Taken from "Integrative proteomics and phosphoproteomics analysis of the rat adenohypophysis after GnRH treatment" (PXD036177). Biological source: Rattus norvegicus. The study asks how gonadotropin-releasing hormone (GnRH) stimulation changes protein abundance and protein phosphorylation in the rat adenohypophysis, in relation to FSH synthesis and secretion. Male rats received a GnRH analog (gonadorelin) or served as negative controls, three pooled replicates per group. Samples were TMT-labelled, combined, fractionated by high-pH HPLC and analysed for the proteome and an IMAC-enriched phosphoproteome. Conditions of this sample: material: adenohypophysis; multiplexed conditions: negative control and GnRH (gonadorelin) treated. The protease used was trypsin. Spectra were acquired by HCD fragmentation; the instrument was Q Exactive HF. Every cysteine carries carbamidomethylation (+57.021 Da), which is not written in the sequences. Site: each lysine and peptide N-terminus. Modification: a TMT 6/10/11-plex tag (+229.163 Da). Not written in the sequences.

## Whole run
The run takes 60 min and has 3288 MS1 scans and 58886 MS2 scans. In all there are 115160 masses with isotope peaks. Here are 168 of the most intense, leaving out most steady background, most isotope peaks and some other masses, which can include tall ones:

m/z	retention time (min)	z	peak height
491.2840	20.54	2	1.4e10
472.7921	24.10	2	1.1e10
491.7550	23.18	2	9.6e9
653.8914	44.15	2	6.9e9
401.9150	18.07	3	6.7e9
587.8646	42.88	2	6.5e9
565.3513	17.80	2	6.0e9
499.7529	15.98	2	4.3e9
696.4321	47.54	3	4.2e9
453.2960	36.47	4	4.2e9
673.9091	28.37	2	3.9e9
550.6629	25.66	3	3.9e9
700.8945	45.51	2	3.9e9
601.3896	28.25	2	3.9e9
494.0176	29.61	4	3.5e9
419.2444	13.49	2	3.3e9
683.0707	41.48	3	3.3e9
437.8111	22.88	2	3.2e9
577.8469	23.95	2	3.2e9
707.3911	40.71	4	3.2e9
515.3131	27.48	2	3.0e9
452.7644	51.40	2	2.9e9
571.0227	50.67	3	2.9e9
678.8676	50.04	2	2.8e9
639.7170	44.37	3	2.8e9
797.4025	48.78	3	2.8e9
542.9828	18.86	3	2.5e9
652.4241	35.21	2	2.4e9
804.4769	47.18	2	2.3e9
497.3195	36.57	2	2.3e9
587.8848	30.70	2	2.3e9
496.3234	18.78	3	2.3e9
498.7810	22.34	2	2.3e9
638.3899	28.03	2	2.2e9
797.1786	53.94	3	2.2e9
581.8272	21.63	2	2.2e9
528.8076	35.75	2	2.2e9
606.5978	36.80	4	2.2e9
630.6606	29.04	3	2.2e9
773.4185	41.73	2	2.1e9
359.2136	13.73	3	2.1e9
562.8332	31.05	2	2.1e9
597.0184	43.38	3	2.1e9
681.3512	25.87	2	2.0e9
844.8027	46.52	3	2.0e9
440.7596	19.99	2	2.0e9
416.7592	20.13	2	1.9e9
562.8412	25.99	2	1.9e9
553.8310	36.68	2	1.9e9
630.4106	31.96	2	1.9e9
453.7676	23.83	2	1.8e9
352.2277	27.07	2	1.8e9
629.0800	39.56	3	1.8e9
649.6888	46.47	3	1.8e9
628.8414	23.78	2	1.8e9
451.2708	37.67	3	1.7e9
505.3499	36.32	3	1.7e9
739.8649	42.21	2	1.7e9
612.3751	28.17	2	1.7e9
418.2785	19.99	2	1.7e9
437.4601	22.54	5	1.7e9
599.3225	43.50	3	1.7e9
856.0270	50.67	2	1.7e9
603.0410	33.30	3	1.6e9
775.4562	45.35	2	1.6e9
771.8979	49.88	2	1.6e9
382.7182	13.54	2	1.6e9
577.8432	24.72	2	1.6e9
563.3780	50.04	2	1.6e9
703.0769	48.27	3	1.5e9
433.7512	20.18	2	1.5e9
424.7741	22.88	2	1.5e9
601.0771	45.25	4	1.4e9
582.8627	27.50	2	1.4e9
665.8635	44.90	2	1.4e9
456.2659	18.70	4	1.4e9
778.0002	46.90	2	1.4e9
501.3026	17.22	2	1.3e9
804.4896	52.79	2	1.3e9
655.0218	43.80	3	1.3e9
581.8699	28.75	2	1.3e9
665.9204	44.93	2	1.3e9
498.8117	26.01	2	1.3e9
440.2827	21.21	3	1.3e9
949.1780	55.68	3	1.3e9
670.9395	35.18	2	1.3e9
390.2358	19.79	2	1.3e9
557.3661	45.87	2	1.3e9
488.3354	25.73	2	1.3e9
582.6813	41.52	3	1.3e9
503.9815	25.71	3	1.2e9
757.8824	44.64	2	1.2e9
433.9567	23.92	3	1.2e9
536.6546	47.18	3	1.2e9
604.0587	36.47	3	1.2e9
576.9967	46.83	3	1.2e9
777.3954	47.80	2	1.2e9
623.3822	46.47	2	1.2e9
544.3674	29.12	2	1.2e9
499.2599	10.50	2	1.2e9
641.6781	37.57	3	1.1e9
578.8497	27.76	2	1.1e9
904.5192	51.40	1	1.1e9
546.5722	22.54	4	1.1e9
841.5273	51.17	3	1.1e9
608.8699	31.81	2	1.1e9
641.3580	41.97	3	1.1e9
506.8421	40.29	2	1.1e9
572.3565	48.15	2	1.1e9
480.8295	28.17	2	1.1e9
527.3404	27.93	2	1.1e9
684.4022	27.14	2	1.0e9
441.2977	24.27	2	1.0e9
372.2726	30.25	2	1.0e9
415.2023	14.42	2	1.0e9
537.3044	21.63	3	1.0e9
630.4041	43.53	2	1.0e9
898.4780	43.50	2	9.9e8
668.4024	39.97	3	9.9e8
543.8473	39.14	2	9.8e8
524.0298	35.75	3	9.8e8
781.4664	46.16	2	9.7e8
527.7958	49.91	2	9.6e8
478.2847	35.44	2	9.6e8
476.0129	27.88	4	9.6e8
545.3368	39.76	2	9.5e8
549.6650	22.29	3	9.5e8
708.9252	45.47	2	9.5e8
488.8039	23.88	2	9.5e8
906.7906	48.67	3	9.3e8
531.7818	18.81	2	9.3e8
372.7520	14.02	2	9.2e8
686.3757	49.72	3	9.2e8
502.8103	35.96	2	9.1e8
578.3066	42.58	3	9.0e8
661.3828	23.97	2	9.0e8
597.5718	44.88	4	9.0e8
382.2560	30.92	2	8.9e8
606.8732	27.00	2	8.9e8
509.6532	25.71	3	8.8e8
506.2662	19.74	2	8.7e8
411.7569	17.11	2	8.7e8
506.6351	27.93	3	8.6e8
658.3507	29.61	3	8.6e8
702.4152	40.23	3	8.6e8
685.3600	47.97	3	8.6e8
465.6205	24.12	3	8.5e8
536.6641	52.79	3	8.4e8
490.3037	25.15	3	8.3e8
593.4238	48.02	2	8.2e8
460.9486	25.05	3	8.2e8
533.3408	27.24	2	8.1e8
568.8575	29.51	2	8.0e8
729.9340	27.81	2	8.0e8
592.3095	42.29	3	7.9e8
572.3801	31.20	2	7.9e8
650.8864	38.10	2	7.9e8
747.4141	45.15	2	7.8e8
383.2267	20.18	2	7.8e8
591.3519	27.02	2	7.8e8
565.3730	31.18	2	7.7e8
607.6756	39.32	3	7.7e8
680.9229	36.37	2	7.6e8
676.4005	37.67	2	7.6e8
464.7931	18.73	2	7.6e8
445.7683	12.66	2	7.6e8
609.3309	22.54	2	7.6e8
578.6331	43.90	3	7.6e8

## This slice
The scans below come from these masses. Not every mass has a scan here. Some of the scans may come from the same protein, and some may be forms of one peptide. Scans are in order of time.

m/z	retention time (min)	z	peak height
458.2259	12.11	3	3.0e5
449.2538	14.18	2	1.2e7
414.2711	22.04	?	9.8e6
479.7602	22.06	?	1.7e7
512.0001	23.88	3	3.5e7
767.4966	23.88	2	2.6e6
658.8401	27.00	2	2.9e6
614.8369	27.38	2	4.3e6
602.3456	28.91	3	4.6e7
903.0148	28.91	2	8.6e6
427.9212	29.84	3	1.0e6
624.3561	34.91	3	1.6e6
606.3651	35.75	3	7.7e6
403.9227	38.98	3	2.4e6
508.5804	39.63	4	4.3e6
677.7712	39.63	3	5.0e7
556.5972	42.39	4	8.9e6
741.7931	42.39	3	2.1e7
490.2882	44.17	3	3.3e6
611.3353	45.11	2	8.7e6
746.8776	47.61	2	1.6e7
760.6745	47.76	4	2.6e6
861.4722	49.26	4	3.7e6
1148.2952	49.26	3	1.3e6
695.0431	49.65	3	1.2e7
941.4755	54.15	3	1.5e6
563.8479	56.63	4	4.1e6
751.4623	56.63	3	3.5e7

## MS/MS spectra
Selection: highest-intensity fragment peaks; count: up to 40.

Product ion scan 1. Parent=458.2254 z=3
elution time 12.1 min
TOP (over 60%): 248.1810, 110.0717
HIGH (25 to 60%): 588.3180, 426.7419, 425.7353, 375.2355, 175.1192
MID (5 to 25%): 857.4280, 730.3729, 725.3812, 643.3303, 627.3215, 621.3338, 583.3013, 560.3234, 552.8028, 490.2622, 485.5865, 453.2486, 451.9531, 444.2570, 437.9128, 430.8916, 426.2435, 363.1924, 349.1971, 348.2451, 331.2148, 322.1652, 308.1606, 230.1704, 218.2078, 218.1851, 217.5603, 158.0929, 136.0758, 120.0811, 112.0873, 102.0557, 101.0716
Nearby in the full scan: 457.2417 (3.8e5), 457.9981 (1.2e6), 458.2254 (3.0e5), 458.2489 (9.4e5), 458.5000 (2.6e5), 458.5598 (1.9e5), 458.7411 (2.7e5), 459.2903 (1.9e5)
Peptide candidates:
1. EM[+15.9949]HSPGQWR | 0.80
Annotated peaks: Imm-Q (101.0716), Imm-E (102.0557), Imm-H (110.0717), Imm-R-17 (112.0873), y1-17 (158.0929), y1 (175.1192), tag ion (230.1704), y5^2+ (322.1652), a1 (331.2148), y5 (643.3303), y6 (730.3729)

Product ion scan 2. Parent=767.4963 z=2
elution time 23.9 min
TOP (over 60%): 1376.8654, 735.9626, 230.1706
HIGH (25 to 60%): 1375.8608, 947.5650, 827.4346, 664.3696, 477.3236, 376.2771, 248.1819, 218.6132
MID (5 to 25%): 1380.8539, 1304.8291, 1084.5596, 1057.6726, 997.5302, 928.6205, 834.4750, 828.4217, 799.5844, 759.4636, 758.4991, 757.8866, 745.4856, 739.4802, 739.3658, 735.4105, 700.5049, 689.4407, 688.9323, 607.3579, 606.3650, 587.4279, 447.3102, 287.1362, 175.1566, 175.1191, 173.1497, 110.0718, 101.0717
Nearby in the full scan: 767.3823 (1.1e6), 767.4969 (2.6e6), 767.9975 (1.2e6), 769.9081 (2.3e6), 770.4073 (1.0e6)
Peptide candidates:
1. KLVEETK | 0.99
Annotated peaks: tag ion (230.1706), y1 (376.2771), y2 (477.3236), b1 (587.4279), y3 (606.3650), b2 (700.5049), y4 (735.4105), precursor-18^2+ (758.4991), b3 (799.5844), y5 (834.4750), b4 (928.6205), y6 (947.5650), b5 (1057.6726)

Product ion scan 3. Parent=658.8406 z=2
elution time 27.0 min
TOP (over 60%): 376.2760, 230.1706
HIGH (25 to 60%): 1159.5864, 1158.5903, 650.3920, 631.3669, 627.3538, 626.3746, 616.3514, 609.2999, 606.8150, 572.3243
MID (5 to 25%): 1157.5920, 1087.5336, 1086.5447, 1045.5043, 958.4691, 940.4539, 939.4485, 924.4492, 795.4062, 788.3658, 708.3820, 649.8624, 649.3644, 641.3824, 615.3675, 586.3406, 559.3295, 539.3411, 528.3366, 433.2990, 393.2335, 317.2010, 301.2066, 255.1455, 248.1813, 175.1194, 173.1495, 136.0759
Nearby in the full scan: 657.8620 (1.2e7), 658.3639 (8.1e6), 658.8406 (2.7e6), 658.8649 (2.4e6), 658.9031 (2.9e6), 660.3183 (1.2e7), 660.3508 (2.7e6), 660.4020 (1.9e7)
Peptide candidates:
1. YLSDSYSPR | 0.99
Annotated peaks: Imm-Y (136.0759), y1 (175.1194), tag ion (230.1706), y2-17 (255.1455), b1 (393.2335), y5 (609.2999), b4 (708.3820), b5 (795.4062), y8 (924.4492), b6-18 (940.4539), b6 (958.4691), b7 (1045.5043)

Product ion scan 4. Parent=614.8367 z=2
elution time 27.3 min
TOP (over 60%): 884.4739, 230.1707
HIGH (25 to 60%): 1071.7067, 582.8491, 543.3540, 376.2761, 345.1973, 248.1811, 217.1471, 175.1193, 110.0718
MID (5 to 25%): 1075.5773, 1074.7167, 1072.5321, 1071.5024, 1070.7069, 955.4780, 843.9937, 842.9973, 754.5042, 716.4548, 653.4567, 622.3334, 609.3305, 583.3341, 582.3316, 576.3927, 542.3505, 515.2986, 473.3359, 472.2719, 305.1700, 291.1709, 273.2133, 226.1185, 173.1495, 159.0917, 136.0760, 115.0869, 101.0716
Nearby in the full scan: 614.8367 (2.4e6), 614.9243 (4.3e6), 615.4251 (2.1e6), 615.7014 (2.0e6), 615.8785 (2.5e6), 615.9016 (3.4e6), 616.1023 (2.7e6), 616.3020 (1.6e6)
Peptide candidates:
1. DPWAGQAVR | 0.90
Annotated peaks: Imm-Q (101.0716), Imm-W (159.0917), y1 (175.1193), tag ion (230.1707), b1 (345.1973), y8 (884.4739), b7 (955.4780)

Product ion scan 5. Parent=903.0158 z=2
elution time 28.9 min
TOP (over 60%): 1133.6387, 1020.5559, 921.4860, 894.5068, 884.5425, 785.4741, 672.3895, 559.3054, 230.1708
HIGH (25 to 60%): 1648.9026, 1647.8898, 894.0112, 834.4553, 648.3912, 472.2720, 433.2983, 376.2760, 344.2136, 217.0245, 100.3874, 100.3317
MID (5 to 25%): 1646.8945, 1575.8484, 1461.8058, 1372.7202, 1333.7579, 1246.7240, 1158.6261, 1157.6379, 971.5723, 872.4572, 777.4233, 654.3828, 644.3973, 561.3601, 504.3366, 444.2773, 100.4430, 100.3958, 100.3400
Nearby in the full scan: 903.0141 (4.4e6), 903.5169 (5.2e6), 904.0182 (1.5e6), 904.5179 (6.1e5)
Peptide candidates:
1. NQSIIVSGESGAGK | 0.99
Annotated peaks: tag ion (230.1708), b1 (344.2136), y1 (376.2760), y2 (433.2983), a2 (444.2773), b2 (472.2720), y3 (504.3366), b3 (559.3054), y4 (561.3601), a4 (644.3973), y5 (648.3912), b4-18 (654.3828), b4 (672.3895), b5 (785.4741), y7 (834.4553), b6 (884.5425), precursor-18^2+ (894.0112), precursor-17^2+ (894.5068), y8 (921.4860), b7 (971.5723), y9 (1020.5559), y10 (1133.6387), b9 (1157.6379), y11 (1246.7240), y12 (1333.7579), b12 (1372.7202), y13 (1461.8058)

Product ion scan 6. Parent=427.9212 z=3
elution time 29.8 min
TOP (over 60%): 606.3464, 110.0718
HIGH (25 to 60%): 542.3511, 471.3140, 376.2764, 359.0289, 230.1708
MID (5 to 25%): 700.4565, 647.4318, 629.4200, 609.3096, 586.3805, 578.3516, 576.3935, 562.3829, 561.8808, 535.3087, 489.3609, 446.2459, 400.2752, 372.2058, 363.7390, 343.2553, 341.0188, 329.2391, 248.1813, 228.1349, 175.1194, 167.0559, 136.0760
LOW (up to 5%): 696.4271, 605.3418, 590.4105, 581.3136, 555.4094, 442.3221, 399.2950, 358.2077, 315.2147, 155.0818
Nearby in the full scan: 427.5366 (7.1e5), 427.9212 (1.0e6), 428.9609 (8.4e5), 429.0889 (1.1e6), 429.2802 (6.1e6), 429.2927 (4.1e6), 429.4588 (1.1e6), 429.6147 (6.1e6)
Peptide candidates:
1. SEYPSLK | 0.95
Annotated peaks: Imm-Y (136.0760), tag ion (230.1708), y1 (376.2764), b2 (446.2459), y2 (489.3609), y3 (576.3935), a3 (581.3136), b3 (609.3096)

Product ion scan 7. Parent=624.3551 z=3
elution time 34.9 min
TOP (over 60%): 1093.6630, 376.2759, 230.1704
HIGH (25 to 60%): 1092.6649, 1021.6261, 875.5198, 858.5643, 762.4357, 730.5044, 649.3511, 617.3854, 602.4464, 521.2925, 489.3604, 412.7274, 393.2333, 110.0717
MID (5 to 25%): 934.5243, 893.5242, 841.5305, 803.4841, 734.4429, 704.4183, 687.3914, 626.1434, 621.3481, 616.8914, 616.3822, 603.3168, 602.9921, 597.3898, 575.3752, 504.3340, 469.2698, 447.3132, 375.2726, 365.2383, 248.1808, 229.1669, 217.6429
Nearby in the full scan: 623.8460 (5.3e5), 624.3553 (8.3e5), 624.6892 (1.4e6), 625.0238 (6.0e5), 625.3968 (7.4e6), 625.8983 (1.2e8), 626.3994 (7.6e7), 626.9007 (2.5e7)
Peptide candidates:
1. ETLNHLMVEQAK | 0.99
Annotated peaks: Imm-H (110.0717), tag ion (230.1704), y1 (376.2759), b5^2+ (412.7274), y2 (447.3132), b6^2+ (469.2698), y3 (575.3752), b4 (687.3914), y4 (704.4183), y5 (803.4841), y6 (934.5243)

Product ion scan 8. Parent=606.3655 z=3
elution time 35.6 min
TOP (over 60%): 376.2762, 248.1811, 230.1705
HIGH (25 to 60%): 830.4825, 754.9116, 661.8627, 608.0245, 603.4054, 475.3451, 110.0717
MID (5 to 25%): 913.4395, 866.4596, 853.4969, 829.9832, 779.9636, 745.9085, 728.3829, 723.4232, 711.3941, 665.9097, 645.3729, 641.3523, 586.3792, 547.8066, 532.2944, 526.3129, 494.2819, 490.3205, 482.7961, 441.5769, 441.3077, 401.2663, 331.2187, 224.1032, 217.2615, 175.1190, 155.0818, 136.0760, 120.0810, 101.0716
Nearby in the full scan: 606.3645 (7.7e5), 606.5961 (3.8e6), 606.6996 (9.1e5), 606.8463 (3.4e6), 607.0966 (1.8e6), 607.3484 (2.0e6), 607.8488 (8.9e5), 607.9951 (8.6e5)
Peptide candidates:
1. DKVYSYLNK | 0.99
Annotated peaks: Imm-Y (136.0760), tag ion (230.1705), y1 (376.2762), b3^2+ (401.2663), b4^2+ (482.7961), y2 (490.3205), b5^2+ (526.3129), y3-17 (586.3792), y3 (603.4054), y5 (853.4969)

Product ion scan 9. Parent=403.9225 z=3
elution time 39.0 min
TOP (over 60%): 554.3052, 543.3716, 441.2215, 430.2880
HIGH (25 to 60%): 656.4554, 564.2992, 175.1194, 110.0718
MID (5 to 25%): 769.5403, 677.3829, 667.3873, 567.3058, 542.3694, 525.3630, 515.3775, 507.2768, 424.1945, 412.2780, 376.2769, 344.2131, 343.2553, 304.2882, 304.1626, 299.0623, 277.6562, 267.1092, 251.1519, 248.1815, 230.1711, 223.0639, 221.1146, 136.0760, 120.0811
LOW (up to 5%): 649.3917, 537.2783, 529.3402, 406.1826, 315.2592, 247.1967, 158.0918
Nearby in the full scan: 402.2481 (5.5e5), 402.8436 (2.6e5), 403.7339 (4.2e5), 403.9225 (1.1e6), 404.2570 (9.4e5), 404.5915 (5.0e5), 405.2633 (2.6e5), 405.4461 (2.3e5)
Peptide candidates:
1. ISLILHER | 0.99
Annotated peaks: Imm-H (110.0718), y1-17 (158.0918), y1 (175.1194), y3^2+ (221.1146), tag ion (230.1711), LH internal (251.1519), HE internal (267.1092), y4^2+ (277.6562), y2 (304.1626), a1 (315.2592), b1 (343.2553), b2-18 (412.2780), y3-17 (424.1945), b2 (430.2880), y3 (441.2215), a3 (515.3775), b3-18 (525.3630), y4-17 (537.2783), b3 (543.3716), y4 (554.3052), b4 (656.4554), y5 (667.3873), b5 (769.5403)

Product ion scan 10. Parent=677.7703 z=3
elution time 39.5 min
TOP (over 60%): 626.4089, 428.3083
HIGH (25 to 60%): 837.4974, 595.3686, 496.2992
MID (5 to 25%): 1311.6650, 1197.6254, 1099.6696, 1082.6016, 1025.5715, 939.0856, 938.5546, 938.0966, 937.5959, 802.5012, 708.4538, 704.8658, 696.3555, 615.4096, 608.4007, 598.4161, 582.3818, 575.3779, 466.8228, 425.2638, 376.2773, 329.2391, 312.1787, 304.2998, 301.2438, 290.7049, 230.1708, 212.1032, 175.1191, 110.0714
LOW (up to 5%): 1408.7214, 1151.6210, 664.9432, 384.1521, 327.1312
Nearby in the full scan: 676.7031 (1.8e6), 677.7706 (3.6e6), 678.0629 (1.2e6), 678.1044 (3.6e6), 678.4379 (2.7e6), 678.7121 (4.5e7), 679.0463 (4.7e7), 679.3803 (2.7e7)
Peptide candidates:
1. VVFKPTVVQQAK | 0.99
Annotated peaks: tag ion (230.1708), a1 (301.2438), b1 (329.2391), y1 (376.2773), b2 (428.3083), b4^2+ (466.8228), b3 (575.3779), b7^2+ (615.4096), b8^2+ (664.9432), y5 (802.5012), y8 (1099.6696)

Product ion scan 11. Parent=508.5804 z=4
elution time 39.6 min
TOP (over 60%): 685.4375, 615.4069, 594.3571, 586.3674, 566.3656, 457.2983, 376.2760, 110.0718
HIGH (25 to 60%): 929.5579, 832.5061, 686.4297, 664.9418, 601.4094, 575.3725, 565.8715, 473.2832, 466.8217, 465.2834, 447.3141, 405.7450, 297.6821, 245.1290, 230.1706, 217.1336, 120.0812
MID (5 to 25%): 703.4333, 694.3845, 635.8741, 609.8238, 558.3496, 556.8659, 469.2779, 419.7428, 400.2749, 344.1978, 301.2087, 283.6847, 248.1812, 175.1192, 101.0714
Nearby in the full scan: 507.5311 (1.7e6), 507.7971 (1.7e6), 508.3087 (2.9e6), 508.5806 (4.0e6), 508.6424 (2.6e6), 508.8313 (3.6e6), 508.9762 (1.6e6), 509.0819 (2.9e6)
The same neutral mass as scan 10, in a different charge state and at about the same time. Recurring here: that scan's b3, b4^2+, b7^2+, b8^2+ and y1.
Peptide candidates:
1. VVFKPTVVQQAK | 0.99
Annotated peaks: Imm-Q (101.0714), Imm-F (120.0812), tag ion (230.1706), y1 (376.2760), y2 (447.3141), b4^2+ (466.8217), b6-18^2+ (556.8659), y3-17 (558.3496), b6^2+ (565.8715), b3 (575.3725), b7^2+ (615.4069), b8^2+ (664.9418), y4 (703.4333)
Probably mixed in: AVGHPFVIQLGR, charge 3, m/z 508.31; its peaks: y1 (175.1192), b2 (400.2749), b3 (457.2983), y4 (473.2832), y5 (586.3674), b4 (594.3571), y6 (685.4375), y7 (832.5061), y8 (929.5579)

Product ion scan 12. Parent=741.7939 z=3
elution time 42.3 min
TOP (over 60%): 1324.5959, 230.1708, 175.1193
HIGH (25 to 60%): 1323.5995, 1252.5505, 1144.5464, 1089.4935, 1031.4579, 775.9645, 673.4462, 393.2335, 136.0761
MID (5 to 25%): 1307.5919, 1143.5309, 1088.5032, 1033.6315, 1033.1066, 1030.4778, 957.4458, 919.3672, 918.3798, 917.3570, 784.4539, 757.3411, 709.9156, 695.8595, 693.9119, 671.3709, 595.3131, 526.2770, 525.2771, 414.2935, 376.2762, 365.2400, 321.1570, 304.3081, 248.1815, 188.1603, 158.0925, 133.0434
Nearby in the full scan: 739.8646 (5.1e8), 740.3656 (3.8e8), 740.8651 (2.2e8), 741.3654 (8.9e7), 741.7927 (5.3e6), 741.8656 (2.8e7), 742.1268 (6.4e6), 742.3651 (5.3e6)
Peptide candidates:
1. LATATETYIKPISK | 0.60
Annotated peaks: Imm-Y (136.0761), tag ion (230.1708), y1 (376.2762), b2 (414.2935), y4 (673.4462), b10^2+ (775.9645)

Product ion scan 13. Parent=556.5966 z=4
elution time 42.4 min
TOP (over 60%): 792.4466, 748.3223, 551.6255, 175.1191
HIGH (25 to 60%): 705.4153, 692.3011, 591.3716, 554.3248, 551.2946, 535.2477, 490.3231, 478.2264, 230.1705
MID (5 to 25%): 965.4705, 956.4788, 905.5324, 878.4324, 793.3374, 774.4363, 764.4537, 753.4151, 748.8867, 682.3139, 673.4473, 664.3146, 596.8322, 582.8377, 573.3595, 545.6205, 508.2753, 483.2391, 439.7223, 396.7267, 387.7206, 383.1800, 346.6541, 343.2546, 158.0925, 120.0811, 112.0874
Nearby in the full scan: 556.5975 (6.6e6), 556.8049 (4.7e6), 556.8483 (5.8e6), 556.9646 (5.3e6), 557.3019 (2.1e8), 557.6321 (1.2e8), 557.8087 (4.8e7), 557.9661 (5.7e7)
Peptide candidates:
1. LATATETYIKPISK | 0.60
Annotated peaks: tag ion (230.1705), b1 (343.2546), y4 (673.4473), y12^2+ (905.5324)

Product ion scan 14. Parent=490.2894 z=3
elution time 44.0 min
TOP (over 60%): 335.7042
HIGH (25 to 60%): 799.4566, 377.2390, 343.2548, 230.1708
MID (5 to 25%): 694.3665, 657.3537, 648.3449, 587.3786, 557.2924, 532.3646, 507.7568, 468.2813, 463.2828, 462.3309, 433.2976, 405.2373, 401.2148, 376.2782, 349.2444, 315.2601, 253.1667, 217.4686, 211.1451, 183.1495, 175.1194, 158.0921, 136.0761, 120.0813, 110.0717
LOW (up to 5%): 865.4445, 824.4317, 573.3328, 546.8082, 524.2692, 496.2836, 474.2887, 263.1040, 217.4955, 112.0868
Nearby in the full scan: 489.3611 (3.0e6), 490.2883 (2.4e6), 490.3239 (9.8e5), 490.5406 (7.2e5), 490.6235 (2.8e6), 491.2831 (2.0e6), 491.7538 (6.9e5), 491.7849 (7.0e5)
Peptide candidates:
1. FPIPDLRPER | 0.98
Annotated peaks: Imm-R-17 (112.0868), Imm-F (120.0813), y1-17 (158.0921), y1 (175.1194), PI-28 internal (183.1495), PI internal (211.1451), tag ion (230.1708), y5^2+ (335.7042), a1 (349.2444), b1 (377.2390), y3 (401.2148), b2 (474.2887), y9^2+ (546.8082), b3 (587.3786), b5 (799.4566)

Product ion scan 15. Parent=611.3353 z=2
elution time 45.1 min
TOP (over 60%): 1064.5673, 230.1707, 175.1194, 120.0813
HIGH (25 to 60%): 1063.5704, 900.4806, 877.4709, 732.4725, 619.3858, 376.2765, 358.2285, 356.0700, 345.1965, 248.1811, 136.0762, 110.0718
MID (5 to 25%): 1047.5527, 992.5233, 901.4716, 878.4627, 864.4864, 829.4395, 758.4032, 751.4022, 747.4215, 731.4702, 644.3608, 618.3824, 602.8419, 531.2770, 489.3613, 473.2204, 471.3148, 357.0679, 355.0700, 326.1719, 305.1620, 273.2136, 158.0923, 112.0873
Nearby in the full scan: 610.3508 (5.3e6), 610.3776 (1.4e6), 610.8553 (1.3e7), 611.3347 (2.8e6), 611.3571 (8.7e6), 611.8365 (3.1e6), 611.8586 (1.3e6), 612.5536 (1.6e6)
Peptide candidates:
1. DWINAAFR | 0.99
Annotated peaks: Imm-R-17 (112.0873), Imm-F (120.0813), y1-17 (158.0923), y1 (175.1194), tag ion (230.1707), y2-17 (305.1620), b1 (345.1965), b2 (531.2770), b3 (644.3608), b4 (758.4032), b5 (829.4395), y7 (877.4709), b6 (900.4806), b7 (1047.5527)

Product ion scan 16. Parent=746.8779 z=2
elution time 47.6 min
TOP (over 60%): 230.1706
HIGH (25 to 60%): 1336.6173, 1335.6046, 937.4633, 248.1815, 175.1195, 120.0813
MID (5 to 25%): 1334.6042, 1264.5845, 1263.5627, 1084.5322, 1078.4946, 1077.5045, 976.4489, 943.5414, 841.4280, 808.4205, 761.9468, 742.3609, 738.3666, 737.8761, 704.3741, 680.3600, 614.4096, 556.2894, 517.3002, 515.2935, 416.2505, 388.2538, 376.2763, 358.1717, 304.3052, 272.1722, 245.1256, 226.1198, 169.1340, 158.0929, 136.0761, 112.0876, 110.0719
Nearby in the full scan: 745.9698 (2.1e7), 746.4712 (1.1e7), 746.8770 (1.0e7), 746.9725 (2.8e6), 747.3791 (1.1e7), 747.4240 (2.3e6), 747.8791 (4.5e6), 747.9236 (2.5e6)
Peptide candidates:
1. WTYQEFFSR | 0.99
Annotated peaks: Imm-R-17 (112.0876), Imm-F (120.0813), Imm-Y (136.0761), y1-17 (158.0929), y1 (175.1195), tag ion (230.1706), y2-17 (245.1256), a1 (388.2538), b1 (416.2505), b2 (517.3002), y4 (556.2894), b3 (680.3600), precursor-18^2+ (737.8761), precursor-17^2+ (738.3666), b4 (808.4205), b5 (937.4633), y7 (976.4489), y8 (1077.5045), b6 (1084.5322)

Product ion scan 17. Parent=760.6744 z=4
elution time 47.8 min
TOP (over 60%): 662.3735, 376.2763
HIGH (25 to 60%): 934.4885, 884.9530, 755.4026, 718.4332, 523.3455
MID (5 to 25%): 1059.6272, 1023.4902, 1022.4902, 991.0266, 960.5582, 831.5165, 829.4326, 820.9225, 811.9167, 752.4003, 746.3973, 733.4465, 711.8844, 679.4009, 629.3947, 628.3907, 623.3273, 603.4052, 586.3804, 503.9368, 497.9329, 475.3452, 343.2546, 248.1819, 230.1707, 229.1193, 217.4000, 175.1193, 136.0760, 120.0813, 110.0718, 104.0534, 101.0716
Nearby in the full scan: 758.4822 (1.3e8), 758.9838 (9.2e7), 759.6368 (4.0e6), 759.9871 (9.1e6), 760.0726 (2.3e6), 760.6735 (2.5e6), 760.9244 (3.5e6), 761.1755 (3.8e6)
Peptide candidates:
1. KFEQDTSQSMQVLVEIDQVK | 0.99
Annotated peaks: Imm-Q (101.0716), Imm-M (104.0534), Imm-F (120.0813), VE internal (229.1193), tag ion (230.1707), y1 (376.2763), y2 (475.3452), y3-17 (586.3804), y3 (603.4052), b8^2+ (711.8844), y4 (718.4332), b9-18^2+ (746.3973), b9^2+ (755.4026), b10-18^2+ (811.9167), b10^2+ (820.9225), y5 (831.5165), b11^2+ (884.9530), b12^2+ (934.4885), y6 (960.5582), b13^2+ (991.0266), y7 (1059.6272)

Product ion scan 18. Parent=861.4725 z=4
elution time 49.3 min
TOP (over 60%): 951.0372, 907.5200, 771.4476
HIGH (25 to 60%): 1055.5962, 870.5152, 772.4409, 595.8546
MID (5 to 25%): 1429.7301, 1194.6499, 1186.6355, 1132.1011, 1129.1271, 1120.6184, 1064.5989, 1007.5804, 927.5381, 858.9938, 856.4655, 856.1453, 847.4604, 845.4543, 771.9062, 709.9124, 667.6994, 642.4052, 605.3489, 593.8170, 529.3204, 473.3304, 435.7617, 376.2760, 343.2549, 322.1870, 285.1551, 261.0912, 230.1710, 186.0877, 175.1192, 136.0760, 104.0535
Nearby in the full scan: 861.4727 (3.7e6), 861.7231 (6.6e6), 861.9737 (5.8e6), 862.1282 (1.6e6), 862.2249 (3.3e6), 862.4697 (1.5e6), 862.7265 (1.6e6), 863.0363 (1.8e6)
Peptide candidates:
1. IGELEVGQMENISPGQIIDEPIRPVNIPR | 0.99
Annotated peaks: Imm-M (104.0535), y1 (175.1192), GQ internal (186.0877), tag ion (230.1710), ME internal (261.0912), VGQ internal (285.1551), b1 (343.2549), b3 (529.3204), y10^2+ (595.8546), y16^3+ (605.3489), b4 (642.4052), y12^2+ (709.9124), b5 (771.4476), y15^2+ (858.9938), b6 (870.5152), y16^2+ (907.5200), b7 (927.5381), y17^2+ (951.0372), y18^2+ (1007.5804), b8 (1055.5962), y19^2+ (1064.5989), y20-17^2+ (1120.6184), y20^2+ (1129.1271), b9 (1186.6355), y21^2+ (1194.6499), b11 (1429.7301)

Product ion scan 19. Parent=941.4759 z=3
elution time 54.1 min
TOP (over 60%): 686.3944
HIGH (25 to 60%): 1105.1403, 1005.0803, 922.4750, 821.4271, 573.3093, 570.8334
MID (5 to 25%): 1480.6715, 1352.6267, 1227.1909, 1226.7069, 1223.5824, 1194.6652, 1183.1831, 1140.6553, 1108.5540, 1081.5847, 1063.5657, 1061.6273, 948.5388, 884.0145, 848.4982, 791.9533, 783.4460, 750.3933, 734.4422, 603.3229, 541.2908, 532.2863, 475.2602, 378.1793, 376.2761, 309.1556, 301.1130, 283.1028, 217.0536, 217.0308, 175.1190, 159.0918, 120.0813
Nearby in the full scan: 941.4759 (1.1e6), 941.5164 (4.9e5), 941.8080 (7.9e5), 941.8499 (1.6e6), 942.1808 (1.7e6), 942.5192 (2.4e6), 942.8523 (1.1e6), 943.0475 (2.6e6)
Peptide candidates:
1. LDDIPPNSLFQEDWTAFQNSVR selected as M+1 | 0.99
Annotated peaks: Imm-F (120.0813), Imm-W (159.0918), y1 (175.1190), PPN internal (309.1556), y4 (475.2602), b3 (573.3093), y5 (603.3229), b4 (686.3944), y6 (750.3933), b5 (783.4460), y7 (821.4271), y8 (922.4750), b8-18 (1063.5657), y9 (1108.5540), b9 (1194.6652), y10 (1223.5824), y11 (1352.6267), y12 (1480.6715)

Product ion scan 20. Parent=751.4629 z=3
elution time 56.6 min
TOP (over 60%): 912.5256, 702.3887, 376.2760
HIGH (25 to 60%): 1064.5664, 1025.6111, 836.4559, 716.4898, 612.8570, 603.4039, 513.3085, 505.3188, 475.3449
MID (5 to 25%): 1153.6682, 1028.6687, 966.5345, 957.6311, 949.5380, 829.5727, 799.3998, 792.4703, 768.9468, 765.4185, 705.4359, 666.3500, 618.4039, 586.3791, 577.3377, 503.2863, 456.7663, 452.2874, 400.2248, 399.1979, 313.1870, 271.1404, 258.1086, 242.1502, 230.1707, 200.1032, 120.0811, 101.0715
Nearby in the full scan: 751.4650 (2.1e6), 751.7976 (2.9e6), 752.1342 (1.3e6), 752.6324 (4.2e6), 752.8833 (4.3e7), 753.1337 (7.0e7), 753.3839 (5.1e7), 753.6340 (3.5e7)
Peptide candidates:
1. ETLEPLIQAAQLLQVK | 0.99
Annotated peaks: Imm-Q (101.0715), QA internal (200.1032), tag ion (230.1707), IQ internal (242.1502), QAA internal (271.1404), IQA internal (313.1870), y1 (376.2760), QAAQ internal (399.1979), PLIQ internal (452.2874), y2 (475.3449), y3-17 (586.3791), y3 (603.4039), b4 (702.3887), y4 (716.4898), y5 (829.5727), b6 (912.5256), y6 (957.6311), b7 (1025.6111), y7 (1028.6687), b8 (1153.6682)

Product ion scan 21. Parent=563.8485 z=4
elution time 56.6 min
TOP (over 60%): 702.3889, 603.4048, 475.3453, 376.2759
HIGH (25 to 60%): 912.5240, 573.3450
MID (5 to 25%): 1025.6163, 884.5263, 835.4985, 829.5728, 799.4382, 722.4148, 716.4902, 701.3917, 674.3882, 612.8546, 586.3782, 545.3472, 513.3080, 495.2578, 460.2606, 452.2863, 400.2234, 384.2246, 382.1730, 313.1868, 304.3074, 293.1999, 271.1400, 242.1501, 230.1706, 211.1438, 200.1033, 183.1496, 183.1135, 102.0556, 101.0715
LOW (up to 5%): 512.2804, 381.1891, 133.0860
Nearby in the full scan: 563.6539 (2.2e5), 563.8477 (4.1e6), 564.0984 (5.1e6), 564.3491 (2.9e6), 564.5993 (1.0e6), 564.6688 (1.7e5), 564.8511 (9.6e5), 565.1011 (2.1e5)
The same neutral mass as scan 20, in a different charge state and at about the same time. The peaks in common include that scan's b4, b6, b7, y1, y2, y3, y4 and y5.
Peptide candidates:
1. ETLEPLIQAAQLLQVK | 0.99
Annotated peaks: Imm-Q (101.0715), Imm-E (102.0556), PL-28 internal (183.1496), QA internal (200.1033), PL internal (211.1438), tag ion (230.1706), IQ internal (242.1501), QAA internal (271.1400), IQA internal (313.1868), y1 (376.2759), IQAA internal (384.2246), PLIQ internal (452.2863), b2 (460.2606), y2 (475.3453), a3 (545.3472), b3 (573.3450), y3-17 (586.3782), y3 (603.4048), b4 (702.3889), y4 (716.4902), b5 (799.4382), y5 (829.5728), a6 (884.5263), b6 (912.5240), b7 (1025.6163)

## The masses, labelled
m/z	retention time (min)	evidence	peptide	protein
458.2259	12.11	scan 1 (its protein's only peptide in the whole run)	EM[+15.9949]HSPGQWR (uncertain)	Dxo, if the peptide is right (rests on one peptide)
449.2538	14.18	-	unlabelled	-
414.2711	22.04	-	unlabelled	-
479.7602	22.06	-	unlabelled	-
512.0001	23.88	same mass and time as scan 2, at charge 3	KLVEETK	Myo5a
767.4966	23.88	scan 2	KLVEETK	Myo5a
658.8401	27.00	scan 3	YLSDSYSPR	Cog7
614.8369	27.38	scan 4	DPWAGQAVR	Atg2a
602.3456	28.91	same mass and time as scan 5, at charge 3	NQSIIVSGESGAGK	Myo5a (or a close relative)
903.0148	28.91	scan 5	NQSIIVSGESGAGK	Myo5a (or a close relative)
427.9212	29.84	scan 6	SEYPSLK	Npc2
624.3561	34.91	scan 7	ETLNHLMVEQAK	Myo5a
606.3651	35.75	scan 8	DKVYSYLNK	Npc2
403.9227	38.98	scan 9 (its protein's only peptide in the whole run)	ISLILHER	Znf667 (rests on one peptide)
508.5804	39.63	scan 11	VVFKPTVVQQAK	Itih5
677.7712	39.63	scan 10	VVFKPTVVQQAK	Itih5
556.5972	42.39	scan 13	LATATETYIKPISK (uncertain)	Myo5a, if the peptide is right
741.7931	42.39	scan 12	LATATETYIKPISK (uncertain)	Myo5a, if the peptide is right
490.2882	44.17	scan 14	FPIPDLRPER	Atg2a
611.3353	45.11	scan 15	DWINAAFR	Cog7
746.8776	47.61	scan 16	WTYQEFFSR	Myo5a
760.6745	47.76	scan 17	KFEQDTSQSMQVLVEIDQVK	Cog7
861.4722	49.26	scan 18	IGELEVGQMENISPGQIIDEPIRPVNIPR	Myo5a
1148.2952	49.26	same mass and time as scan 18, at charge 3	IGELEVGQMENISPGQIIDEPIRPVNIPR	Myo5a
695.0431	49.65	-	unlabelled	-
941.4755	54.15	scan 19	LDDIPPNSLFQEDWTAFQNSVR selected as M+1	Cog7
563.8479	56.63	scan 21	ETLEPLIQAAQLLQVK	Myo5a
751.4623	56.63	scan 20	ETLEPLIQAAQLLQVK	Myo5a

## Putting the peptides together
- Scans 2, 5, 7, 16, 18, 20 and 21: 6 peptides of Unconventional myosin-Va (Myo5a, Q9QYF3). These scans cover residues 156-169, 701-709, 1039-1050, 1059-1065, 1413-1441 and 1715-1730 of its 1828 residues. 1 of the peptides could also come from a close relative. Scans 12 and 13 may belong here too.
- Scans 3, 15, 17 and 19: 4 peptides of Conserved oligomeric Golgi complex subunit 7 (Cog7, Q3T1G7). These scans cover residues 15-22, 96-115, 449-470 and 500-508 of its 770 residues.
- Scans 4 and 14: 2 peptides of Autophagy related 2A (Atg2a, A0A8I6A310). These scans cover residues 674-692 of its 1944 residues.
- Scans 6 and 8: 2 peptides of NPC intracellular cholesterol transporter 2 (Npc2, F7FJQ3). These scans cover residues 136-144 and 149-155 of its 181 residues.